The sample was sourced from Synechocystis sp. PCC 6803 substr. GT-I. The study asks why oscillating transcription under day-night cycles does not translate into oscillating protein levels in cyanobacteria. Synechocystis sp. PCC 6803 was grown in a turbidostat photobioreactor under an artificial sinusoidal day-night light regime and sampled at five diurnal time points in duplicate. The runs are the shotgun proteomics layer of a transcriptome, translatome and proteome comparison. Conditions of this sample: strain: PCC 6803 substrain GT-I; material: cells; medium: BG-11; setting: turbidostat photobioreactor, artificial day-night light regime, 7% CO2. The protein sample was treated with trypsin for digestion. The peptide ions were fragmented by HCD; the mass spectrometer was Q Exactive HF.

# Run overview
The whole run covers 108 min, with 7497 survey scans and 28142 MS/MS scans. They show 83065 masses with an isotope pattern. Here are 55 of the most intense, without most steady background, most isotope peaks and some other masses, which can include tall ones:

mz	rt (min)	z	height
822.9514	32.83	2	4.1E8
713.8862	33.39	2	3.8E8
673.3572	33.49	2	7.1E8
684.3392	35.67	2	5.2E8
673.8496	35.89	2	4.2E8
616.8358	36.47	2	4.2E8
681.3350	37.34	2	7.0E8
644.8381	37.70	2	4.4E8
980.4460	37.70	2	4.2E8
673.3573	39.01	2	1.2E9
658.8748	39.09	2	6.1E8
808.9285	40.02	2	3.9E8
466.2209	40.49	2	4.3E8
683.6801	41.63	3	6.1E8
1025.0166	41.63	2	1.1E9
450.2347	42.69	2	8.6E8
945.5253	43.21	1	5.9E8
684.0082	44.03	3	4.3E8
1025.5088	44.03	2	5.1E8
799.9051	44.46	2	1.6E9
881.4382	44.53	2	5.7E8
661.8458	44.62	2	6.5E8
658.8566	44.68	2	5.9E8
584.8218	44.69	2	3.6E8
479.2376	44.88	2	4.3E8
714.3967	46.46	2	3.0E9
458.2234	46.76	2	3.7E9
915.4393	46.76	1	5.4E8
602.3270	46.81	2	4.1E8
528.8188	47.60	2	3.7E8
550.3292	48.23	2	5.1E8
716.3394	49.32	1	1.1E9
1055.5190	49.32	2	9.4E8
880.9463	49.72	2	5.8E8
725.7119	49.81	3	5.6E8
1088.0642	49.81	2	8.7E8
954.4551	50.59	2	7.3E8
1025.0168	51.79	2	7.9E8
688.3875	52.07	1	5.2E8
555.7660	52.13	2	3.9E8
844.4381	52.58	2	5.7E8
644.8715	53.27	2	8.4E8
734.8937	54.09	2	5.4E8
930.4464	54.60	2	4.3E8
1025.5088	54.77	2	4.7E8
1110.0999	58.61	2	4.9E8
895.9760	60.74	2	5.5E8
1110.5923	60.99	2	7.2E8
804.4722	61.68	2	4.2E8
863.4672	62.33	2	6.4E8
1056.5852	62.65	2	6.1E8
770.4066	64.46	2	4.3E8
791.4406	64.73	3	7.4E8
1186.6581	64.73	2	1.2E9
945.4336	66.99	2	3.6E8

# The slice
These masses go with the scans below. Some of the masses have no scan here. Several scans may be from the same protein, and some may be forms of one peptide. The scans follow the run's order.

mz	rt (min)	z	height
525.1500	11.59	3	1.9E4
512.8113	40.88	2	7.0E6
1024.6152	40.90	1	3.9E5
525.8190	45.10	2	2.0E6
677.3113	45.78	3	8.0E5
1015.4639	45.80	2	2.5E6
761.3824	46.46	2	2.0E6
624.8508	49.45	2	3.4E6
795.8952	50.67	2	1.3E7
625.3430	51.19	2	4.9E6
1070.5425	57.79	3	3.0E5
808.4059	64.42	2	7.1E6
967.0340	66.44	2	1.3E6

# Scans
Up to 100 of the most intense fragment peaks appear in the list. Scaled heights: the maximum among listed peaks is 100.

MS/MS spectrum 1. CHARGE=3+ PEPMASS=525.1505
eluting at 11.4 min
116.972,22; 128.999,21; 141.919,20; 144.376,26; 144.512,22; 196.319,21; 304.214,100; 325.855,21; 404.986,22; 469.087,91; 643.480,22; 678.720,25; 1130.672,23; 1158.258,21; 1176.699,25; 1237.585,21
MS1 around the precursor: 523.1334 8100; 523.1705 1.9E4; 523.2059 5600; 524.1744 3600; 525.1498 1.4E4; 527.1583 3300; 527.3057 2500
Assignments: -
Best hit: unidentified

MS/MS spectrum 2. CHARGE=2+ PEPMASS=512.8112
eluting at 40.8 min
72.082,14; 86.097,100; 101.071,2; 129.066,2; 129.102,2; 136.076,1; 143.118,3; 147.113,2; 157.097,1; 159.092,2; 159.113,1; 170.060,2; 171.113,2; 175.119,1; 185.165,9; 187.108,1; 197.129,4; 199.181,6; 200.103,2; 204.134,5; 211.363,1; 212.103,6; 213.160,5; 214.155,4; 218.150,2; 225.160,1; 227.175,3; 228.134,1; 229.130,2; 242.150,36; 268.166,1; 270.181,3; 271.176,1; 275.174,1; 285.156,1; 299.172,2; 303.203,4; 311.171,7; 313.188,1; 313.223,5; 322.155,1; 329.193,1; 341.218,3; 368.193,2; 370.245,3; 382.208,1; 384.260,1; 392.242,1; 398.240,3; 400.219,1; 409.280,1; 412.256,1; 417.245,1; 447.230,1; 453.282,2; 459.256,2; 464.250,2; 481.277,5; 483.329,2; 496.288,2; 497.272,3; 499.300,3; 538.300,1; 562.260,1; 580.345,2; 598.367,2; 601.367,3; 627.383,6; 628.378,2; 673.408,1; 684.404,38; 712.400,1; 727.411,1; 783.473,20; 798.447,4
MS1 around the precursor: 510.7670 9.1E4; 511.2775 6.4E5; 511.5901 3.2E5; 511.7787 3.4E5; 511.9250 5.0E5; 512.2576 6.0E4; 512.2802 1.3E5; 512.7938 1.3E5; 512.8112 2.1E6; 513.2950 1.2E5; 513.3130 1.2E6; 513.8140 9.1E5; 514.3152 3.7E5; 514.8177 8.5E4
Assignments: immonium V 72.082, immonium L/I 86.097, a2+ 101.071, b2+ 129.066, y1-H2O+ 129.102, internal GI-CO 143.118, y1+ 147.113, internal VG 157.097, internal GI 171.113, internal IV-CO 185.165, y2-NH3+ 187.108, y2+ 204.134, internal PN 212.103, internal IV 213.160, a3+ 214.155, b3+ 242.150, internal GLP 268.166, internal GIV 270.181, y3+ 303.203, internal PNV 311.171, a4+ 313.223, b4+ 341.218, internal PNVG 368.193, a5+ 370.245, internal GLPN 382.208, y8++ 392.242, b5+ 398.240, y4-NH3+ 400.219, y4+ 417.245, y5-NH3+ 497.272, y6+ 627.383, y7+ 684.404, y8+ 783.473
Best hit: AGIVGLPNVGK, probability 0.99
Protein: Ribosome-binding ATPase YchF (ychF, P73886)

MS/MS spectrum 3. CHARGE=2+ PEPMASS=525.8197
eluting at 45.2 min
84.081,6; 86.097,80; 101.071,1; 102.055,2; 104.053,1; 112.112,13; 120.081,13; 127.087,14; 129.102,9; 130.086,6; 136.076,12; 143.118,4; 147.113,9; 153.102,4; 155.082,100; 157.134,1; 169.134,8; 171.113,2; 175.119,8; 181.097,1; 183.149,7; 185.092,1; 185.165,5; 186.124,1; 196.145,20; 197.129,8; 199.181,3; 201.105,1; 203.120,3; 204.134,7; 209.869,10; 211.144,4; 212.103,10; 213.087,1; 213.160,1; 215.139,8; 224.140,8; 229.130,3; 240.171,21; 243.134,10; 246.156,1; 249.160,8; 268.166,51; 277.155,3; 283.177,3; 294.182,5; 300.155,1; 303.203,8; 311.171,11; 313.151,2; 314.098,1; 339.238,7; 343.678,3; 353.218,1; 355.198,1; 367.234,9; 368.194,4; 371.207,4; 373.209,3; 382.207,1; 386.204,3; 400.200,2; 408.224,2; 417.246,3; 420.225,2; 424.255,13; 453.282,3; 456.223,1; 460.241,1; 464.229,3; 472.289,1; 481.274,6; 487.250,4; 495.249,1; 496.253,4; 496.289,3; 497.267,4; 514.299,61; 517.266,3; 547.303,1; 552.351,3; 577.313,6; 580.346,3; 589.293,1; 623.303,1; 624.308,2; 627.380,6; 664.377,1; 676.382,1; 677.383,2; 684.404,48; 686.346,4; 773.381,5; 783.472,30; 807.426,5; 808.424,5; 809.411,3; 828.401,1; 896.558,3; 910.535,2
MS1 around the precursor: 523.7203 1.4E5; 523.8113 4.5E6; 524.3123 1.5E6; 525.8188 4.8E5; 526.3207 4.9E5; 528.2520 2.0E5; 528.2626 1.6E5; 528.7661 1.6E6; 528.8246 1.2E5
Compared with scan 2, the neutral mass is about 26.02 Da heavier. The peaks in common include scan 2's y1+, y2+, y3+, y4+, y6+, y7+ and y8+. Moved by the same mass: that scan's b2+ to 155.082, b3+ to 268.166, b4+ to 367.234, b5+ to 424.255.
Assignments: immonium K-NH3 84.081, immonium L/I 86.097, a2+ 127.087, y1-H2O+ 129.102, y1-NH3+ 130.086, internal GI-CO 143.118, y1+ 147.113, b2+ 155.082, internal GI 171.113, internal LP-CO 183.149, internal IV-CO 185.165, y2-H2O+ 186.124, y2+ 204.134, internal LP 211.144, internal PN 212.103, internal IV 213.160, a3+ 240.171, b3+ 268.166, y3+ 303.203, internal PNV 311.171, a4+ 339.238, b4+ 367.234, internal PNVG 368.194, internal GLPN 382.207, y4+ 417.246, b5+ 424.255, y5-NH3+ 497.267, y5+ 514.299, y6+ 627.380, y7+ 684.404, y8+ 783.472, y9+ 896.558
Best hit: (+26)-AGIVGLPNVGK, probability 0.90
Protein: Ribosome-binding ATPase YchF (ychF, P73886)

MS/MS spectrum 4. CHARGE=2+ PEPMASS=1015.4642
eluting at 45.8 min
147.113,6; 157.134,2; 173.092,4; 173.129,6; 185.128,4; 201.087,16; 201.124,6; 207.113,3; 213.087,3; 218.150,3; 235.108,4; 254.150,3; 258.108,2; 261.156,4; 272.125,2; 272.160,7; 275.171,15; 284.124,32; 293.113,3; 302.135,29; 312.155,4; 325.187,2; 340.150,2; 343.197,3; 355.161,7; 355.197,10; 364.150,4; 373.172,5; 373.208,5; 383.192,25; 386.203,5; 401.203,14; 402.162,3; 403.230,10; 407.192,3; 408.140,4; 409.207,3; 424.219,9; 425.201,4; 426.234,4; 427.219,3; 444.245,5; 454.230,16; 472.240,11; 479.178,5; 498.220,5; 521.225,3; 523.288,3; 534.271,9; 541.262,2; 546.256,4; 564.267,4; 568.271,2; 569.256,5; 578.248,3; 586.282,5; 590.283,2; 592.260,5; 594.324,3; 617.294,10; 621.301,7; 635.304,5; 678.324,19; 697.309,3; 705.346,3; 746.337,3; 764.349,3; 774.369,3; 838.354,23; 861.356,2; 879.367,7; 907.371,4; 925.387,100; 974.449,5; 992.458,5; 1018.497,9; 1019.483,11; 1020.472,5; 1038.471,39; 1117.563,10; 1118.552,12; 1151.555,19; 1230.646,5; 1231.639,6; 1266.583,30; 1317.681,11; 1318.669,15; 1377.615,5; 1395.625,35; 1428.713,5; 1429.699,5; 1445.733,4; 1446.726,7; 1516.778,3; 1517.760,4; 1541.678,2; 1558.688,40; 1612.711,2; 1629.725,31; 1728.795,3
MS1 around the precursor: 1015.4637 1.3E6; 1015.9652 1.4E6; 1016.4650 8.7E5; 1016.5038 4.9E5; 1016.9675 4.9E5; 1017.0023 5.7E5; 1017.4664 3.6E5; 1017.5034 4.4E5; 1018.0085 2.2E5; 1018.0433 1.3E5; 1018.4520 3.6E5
Assignments: y1+ 147.113, a2+ 173.092, b2+ 201.087, y2-NH3+ 201.124, internal AY-CO 207.113, y2+ 218.150, internal AY 235.108, internal TVA-H2O 254.150, internal TVA 272.160, y3+ 275.171, b3-H2O+ 284.124, internal YE 293.113, b3+ 302.135, internal AYE 364.150, a4+ 373.208, b4-H2O+ 383.192, y4-NH3+ 386.203, b4+ 401.203, y4+ 403.230, internal YED 408.140, a5+ 444.245, b5-H2O+ 454.230, b5+ 472.240, internal AYED 479.178, internal YEDL 521.225, y5+ 534.271, b6-H2O+ 617.294, y6+ 621.301, b6+ 635.304, y7+ 678.324, b7-H2O+ 746.337, b7+ 764.349, y8+ 838.354, b8-H2O+ 861.356, b8+ 879.367, y9-H2O+ 907.371, y9+ 925.387, b9-H2O+ 974.449, b9+ 992.458, y10+ 1038.471, y11+ 1151.555, y12+ 1266.583, y13-H2O+ 1377.615, y13+ 1395.625, y14+ 1558.688, y15-NH3+ 1612.711, y15+ 1629.725, y16+ 1728.795
Best hit: AETVAYEDLISC(cam)GSMQGAK, probability 0.99
Protein: Ribosome-binding ATPase YchF (ychF, P73886)

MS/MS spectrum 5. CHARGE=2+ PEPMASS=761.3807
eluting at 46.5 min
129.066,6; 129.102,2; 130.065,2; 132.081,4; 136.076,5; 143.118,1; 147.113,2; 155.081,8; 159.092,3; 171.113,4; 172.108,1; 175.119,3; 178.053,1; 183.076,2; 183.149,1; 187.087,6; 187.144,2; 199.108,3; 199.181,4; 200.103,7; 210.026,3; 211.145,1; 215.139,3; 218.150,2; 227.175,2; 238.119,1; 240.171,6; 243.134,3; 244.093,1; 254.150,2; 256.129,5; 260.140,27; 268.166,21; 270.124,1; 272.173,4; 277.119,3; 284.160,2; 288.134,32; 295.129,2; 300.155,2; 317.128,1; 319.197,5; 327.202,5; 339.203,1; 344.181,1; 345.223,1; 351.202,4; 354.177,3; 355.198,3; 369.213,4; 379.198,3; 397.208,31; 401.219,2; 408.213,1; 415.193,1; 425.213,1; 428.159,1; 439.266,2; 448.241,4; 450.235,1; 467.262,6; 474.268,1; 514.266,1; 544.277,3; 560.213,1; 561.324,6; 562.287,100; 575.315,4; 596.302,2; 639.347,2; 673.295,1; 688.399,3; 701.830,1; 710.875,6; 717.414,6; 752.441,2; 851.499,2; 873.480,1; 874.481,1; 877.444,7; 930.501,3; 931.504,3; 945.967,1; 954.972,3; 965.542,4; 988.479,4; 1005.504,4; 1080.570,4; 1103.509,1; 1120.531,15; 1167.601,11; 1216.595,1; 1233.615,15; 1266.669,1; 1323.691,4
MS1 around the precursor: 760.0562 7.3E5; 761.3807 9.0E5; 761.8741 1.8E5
Assignments: y1-H2O+ 129.102, y1+ 147.113, immonium W 159.092, y2+ 218.150, a2+ 260.140, b2-H2O+ 270.124, b2+ 288.134, internal C(cam)GV 317.128, y3+ 319.197, internal LET 344.181, b3+ 401.219, y4+ 448.241, y5+ 561.324, y7+ 717.414, y8+ 877.444, y9-NH3+ 988.479, y9+ 1005.504, y10-NH3+ 1103.509, y10+ 1120.531, y11-NH3+ 1216.595, y11+ 1233.615
Best hit: TWLDQC(cam)GVLETAK at M+1, probability 0.90
Protein: Slr1880 protein (slr1880, P73647)

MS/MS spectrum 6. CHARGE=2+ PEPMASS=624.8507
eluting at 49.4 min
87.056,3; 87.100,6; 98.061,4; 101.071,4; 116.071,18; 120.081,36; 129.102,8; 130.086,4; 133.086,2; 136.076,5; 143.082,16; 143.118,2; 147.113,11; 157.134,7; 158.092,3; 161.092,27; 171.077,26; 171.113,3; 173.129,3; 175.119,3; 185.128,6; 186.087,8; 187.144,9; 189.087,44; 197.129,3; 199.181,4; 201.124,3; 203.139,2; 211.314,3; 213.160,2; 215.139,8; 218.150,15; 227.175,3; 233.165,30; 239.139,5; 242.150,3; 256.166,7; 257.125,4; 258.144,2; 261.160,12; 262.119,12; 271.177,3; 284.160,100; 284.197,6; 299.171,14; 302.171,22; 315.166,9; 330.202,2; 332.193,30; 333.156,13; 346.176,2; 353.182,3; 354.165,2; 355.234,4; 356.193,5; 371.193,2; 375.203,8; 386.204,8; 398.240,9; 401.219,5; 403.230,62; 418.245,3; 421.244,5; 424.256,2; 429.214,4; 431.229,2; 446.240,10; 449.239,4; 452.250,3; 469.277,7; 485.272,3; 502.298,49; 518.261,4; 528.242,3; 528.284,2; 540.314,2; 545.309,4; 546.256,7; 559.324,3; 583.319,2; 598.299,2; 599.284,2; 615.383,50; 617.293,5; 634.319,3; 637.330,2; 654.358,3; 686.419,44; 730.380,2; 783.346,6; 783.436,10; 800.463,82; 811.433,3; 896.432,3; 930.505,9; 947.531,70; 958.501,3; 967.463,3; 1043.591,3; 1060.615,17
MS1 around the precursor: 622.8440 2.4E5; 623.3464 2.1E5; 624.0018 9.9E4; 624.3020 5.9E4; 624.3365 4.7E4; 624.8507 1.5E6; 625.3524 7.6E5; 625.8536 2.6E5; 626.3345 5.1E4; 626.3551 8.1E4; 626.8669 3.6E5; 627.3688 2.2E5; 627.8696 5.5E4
Assignments: immonium N 87.056, immonium F 120.081, y1-H2O+ 129.102, y1-NH3+ 130.086, internal VA-CO 143.118, y1+ 147.113, internal AL-CO 157.134, internal NA-CO 158.092, a2+ 161.092, b2-H2O+ 171.077, internal VA 171.113, internal AL 185.128, internal NA 186.087, internal TL-CO 187.144, b2+ 189.087, internal TL-H2O 197.129, y2-NH3+ 201.124, internal LV 213.160, internal TL 215.139, y2+ 218.150, internal LF-CO 233.165, internal ANA 257.125, internal LF 261.160, internal FN 262.119, b3-H2O+ 284.160, internal ALV 284.197, internal NAL 299.171, b3+ 302.171, y3-NH3+ 315.166, y3+ 332.193, internal FNA 333.156, internal ALVA 355.234, internal VANA 356.193, internal LFN 375.203, y4-NH3+ 386.204, internal NALV 398.240, y4+ 403.230, a4+ 421.244, b4-H2O+ 431.229, internal LFNA 446.240, b4+ 449.239, y5-NH3+ 485.272, y5+ 502.298, b5-NH3+ 546.256, y6+ 615.383, b6-NH3+ 617.293, b6+ 634.319, y7+ 686.419, b7-NH3+ 730.380, y8-NH3+ 783.436, y8+ 800.463, y9-NH3+ 930.505, y9+ 947.531, y10-NH3+ 1043.591, y10+ 1060.615
Best hit: STLFNALVANAK, probability 0.99
Protein: Ribosome-binding ATPase YchF (ychF, P73886)

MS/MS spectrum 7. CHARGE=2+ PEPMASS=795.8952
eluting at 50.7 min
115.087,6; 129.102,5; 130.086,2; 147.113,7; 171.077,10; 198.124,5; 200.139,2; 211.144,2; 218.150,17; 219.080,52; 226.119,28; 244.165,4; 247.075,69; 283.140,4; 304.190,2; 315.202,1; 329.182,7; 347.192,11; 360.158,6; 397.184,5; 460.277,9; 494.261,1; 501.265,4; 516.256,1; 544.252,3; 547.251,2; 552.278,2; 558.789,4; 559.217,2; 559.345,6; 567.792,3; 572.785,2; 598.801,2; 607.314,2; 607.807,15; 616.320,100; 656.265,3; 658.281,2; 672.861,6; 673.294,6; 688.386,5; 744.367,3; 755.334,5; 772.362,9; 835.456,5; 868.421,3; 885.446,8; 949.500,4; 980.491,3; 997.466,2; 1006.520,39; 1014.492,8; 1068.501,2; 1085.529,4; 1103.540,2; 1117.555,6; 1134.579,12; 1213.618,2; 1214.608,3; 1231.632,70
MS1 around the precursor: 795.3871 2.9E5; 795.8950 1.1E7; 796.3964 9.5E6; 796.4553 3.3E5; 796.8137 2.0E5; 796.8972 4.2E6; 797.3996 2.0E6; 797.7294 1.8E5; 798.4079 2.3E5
Assignments: y1-H2O+ 129.102, y1-NH3+ 130.086, y1+ 147.113, internal PQ-CO 198.124, y2-H2O+ 200.139, internal LP 211.144, y2+ 218.150, a2+ 219.080, internal PQ 226.119, b2+ 247.075, internal PQG 283.140, y3-H2O+ 329.182, y3+ 347.192, b3+ 360.158, internal PQGN 397.184, y4+ 460.277, internal PQGNF 544.252, y10-H2O++ 558.789, y5+ 559.345, y10++ 567.792, y11-H2O++ 607.314, y11-NH3++ 607.807, y11++ 616.320, y12++ 672.861, internal PQGNFE 673.294, y6+ 688.386, y7+ 835.456, y8+ 949.500, y9+ 1006.520, y10-NH3+ 1117.555, y10+ 1134.579, y11-H2O+ 1213.618, y11-NH3+ 1214.608, y11+ 1231.632
Best hit: DMLPQGNFEVIEAK, probability 0.99
Protein: CheY subfamily (slr2024, P73243)

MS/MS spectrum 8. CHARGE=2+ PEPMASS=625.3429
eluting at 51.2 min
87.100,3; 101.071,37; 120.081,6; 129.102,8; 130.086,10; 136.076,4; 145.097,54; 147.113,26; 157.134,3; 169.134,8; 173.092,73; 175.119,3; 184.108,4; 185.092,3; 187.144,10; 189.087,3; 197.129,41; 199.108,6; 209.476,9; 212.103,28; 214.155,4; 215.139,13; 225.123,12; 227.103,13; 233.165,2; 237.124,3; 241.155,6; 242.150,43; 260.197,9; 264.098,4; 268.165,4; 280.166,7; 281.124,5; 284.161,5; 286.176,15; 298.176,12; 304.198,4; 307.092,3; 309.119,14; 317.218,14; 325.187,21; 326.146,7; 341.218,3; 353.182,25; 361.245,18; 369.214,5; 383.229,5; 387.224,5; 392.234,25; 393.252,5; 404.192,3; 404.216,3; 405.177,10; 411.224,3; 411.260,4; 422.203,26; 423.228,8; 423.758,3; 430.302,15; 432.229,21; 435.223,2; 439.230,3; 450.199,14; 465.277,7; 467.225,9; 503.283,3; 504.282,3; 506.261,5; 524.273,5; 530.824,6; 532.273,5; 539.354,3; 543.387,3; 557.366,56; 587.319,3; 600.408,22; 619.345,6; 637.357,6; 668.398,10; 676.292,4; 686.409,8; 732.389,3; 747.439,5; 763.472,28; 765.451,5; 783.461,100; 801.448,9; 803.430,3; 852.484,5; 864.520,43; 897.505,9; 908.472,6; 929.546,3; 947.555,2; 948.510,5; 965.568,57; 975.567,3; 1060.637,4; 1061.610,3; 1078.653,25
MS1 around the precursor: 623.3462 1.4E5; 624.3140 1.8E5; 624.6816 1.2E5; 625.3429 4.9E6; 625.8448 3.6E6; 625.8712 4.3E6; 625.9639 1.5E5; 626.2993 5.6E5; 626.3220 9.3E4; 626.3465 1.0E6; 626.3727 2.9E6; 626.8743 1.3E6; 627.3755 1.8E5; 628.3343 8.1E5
Assignments: immonium F 120.081, y1-H2O+ 129.102, y1-NH3+ 130.086, y1+ 147.113, b2+ 189.087, b3-H2O+ 284.161, y4+ 404.216, y5+ 503.283, y8+ 801.448, y9+ 948.510, y10+ 1061.610
Best hit: STLFNALVAN(deam)AK, probability 0.30 / STLFN(deam)ALVANAK, probability 0.10 / other, probability 0.60
Too few site-determining ions to place the modification firmly.
Protein: Ribosome-binding ATPase YchF (ychF, P73886), if the peptide is right

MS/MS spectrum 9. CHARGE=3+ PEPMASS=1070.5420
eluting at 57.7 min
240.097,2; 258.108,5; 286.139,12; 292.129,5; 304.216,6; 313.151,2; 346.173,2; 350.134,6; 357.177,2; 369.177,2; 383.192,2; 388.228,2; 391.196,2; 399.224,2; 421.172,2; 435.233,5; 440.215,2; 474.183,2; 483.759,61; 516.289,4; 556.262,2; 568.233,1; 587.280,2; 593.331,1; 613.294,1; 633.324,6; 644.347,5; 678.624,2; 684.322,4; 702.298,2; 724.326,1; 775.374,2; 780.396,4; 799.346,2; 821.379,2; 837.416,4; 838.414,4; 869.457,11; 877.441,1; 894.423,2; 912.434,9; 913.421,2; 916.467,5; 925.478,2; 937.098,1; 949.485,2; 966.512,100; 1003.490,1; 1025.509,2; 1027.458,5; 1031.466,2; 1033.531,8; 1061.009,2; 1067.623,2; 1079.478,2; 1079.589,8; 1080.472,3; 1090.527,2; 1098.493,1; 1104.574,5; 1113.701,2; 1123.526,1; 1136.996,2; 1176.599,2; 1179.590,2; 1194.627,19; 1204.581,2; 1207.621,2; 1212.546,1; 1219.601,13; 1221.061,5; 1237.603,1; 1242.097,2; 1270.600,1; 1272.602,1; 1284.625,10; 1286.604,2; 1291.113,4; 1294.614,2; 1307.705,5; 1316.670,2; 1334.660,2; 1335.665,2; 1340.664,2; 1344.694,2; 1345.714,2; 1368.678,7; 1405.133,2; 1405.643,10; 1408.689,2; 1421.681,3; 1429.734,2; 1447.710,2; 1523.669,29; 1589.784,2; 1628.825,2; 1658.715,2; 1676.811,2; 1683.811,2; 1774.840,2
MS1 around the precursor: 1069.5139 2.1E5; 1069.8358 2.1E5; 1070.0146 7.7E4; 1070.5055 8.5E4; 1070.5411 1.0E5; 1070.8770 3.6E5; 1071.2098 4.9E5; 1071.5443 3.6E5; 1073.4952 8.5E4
Assignments: internal QE-H2O 240.097, internal QE 258.108, internal VAD 286.139, internal YQ 292.129, internal QID 357.177, internal PVAD 383.192, y3+ 388.228, internal VYQ 391.196, internal YQE 421.172, y7++ 435.233, internal SEEQ 474.183, y8++ 483.759, y4+ 516.289, internal PLSEE 556.262, internal PVADPL 593.331, b5+ 633.324, y5+ 644.347, internal PLSEEQ 684.322, b6+ 780.396, b7+ 837.416, y14-H2O++ 838.414, y7+ 869.457, b8-H2O+ 916.467, y8-NH3+ 949.485, y8+ 966.512, b9+ 1033.531, y9+ 1079.589, b10+ 1104.574, y10-H2O+ 1176.599, y10+ 1194.627, b11+ 1219.601, y11+ 1307.705, y25-H2O++ 1408.689, b13+ 1429.734, y14-NH3+ 1676.811, b16+ 1774.840
Best hit: IVYQEFGPVADPLSEEQIDLPPQQQNVR, probability 0.99
Protein: Uncharacterized protein sll0546 (sll0546, Q55397)

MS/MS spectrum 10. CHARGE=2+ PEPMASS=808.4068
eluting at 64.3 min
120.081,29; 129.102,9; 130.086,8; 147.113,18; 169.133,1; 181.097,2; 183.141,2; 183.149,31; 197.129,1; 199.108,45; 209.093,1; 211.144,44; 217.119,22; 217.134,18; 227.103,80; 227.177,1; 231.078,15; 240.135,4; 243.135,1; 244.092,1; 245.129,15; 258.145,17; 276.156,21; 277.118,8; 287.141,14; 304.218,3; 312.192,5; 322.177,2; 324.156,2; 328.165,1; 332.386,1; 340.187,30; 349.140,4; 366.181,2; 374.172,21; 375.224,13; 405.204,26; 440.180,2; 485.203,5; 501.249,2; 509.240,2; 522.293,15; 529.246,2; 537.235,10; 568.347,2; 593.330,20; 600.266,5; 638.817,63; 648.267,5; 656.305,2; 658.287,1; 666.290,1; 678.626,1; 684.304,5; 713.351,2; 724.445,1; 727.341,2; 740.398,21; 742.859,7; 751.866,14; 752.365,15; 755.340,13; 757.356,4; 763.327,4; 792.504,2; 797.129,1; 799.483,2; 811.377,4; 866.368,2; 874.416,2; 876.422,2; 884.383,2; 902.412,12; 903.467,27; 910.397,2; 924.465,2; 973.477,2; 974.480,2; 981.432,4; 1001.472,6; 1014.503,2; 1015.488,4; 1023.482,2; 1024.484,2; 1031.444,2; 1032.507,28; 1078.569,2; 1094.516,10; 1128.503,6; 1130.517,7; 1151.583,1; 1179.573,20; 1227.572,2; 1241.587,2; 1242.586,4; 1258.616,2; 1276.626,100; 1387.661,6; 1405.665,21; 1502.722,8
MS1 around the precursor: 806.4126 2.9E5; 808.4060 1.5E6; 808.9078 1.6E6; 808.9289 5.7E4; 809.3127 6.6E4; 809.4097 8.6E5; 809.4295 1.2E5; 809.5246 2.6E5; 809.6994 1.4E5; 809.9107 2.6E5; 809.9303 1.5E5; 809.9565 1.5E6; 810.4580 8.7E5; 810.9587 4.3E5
Assignments: immonium F 120.081, y1-H2O+ 129.102, y1-NH3+ 130.086, y1+ 147.113, a2+ 183.149, internal PE-CO 199.108, internal PE-H2O 209.093, b2+ 211.144, internal PF-CO 217.134, internal PE 227.103, internal PF 245.129, y2-H2O+ 258.145, y2+ 276.156, internal FE 277.118, a3+ 312.192, b3-H2O+ 322.177, internal PEP 324.156, b3+ 340.187, internal FAF 366.181, internal EPF 374.172, y3+ 375.224, internal FEY 440.180, y4+ 522.293, internal YFAF 529.246, internal PFEY 537.235, y5+ 593.330, internal PEPFE 600.266, y10++ 638.817, internal PFEYF 684.304, b6+ 713.351, y6+ 740.398, y12-H2O++ 742.859, y12++ 751.866, y12++ 13C 752.365, internal PFEYFA 755.340, internal PEPFEY 763.327, b7+ 876.422, y7+ 903.467, y8-H2O+ 1014.503, b8+ 1023.482, b8+ 13C 1024.484, y8+ 1032.507, b9+ 1094.516, y9+ 1179.573, b10+ 1241.587, y10-H2O+ 1258.616, y10+ 1276.626, y11-H2O+ 1387.661, y11+ 1405.665, y12+ 1502.722
Best hit: IPEPFEYFAFVEK, probability 0.99
Protein: CheY subfamily (slr2024, P73243)

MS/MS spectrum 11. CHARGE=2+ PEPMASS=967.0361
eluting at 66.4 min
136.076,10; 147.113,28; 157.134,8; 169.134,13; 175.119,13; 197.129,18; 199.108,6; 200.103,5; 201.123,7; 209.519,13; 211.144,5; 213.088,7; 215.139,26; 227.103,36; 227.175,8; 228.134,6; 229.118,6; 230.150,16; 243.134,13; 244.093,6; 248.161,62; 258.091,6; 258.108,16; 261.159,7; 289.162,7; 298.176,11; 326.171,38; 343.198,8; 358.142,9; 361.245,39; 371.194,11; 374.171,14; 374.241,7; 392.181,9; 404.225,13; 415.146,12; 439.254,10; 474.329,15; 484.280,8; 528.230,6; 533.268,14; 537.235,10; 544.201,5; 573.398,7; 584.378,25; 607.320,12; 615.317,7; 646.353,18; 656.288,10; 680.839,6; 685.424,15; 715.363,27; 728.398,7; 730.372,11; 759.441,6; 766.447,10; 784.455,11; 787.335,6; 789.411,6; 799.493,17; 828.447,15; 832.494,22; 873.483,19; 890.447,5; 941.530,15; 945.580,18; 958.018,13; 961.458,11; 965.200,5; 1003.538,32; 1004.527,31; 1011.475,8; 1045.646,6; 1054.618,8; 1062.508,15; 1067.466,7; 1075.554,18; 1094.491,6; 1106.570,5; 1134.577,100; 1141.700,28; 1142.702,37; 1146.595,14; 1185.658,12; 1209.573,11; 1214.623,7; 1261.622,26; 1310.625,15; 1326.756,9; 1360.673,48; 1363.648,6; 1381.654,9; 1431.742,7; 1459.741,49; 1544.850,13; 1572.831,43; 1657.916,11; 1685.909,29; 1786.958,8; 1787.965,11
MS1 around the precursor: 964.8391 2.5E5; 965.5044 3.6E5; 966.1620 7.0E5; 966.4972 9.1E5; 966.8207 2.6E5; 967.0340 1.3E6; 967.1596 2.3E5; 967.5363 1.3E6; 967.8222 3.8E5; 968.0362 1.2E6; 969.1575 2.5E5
Assignments: y1+ 147.113, y2-H2O+ 230.150, y2+ 248.161, internal PEV 326.171, internal MPE 358.142, y3+ 361.245, internal PEVI 439.254, y4+ 474.329, y5+ 573.398, b5+ 607.320, b11++ 680.839, b12++ 730.372, y7+ 799.493, b7+ 890.447, b8+ 1003.538, b9+ 1134.577, y11+ 1326.756, b11+ 1360.673, a12+ 1431.742, b12+ 1459.741, b13+ 1572.831, a14+ 1657.916, b14+ 1685.909, b15+ 1786.958, b15+ 13C 1787.965
Best hit: (pyro)-QPLERPWLMPEVILTK, probability 0.99
Protein: Slr1880 protein (slr1880, P73647)

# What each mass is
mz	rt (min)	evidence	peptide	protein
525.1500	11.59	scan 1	no label	-
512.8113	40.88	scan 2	AGIVGLPNVGK	ychF
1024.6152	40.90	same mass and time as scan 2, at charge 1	AGIVGLPNVGK	ychF
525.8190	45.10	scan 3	(+26)-AGIVGLPNVGK	ychF
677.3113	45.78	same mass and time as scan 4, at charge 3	AETVAYEDLISC(cam)GSMQGAK	ychF
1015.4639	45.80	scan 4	AETVAYEDLISC(cam)GSMQGAK	ychF
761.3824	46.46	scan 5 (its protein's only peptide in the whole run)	TWLDQC(cam)GVLETAK at M+1	Slr1880 protein (P73647) (rests on one peptide)
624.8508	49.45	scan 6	STLFNALVANAK	ychF
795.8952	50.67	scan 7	DMLPQGNFEVIEAK	CheY subfamily (P73243)
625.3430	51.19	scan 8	STLFNALVAN(deam)AK (only a guess)	ychF, if the peptide is right
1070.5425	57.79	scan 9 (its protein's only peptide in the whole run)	IVYQEFGPVADPLSEEQIDLPPQQQNVR	sll0546 (rests on one peptide)
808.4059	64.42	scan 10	IPEPFEYFAFVEK	CheY subfamily (P73243)
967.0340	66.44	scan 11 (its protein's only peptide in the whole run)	(pyro)-QPLERPWLMPEVILTK	Slr1880 protein (P73647) (rests on one peptide)

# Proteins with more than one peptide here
- Scans 2, 3, 4 and 6: 3 peptides of Ribosome-binding ATPase YchF (ychF, P73886). These scans cover residues 4-26 and 319-337 of its 363 residues. Scan 8 may belong here too.
- Scans 5 and 11: 2 peptides of Slr1880 protein (slr1880, P73647). These scans cover residues 88-103 and 204-216 of its 377 residues.
- Scans 7 and 10: 2 peptides of CheY subfamily (slr2024, P73243). These scans cover residues 21-34 and 94-106 of its 180 residues.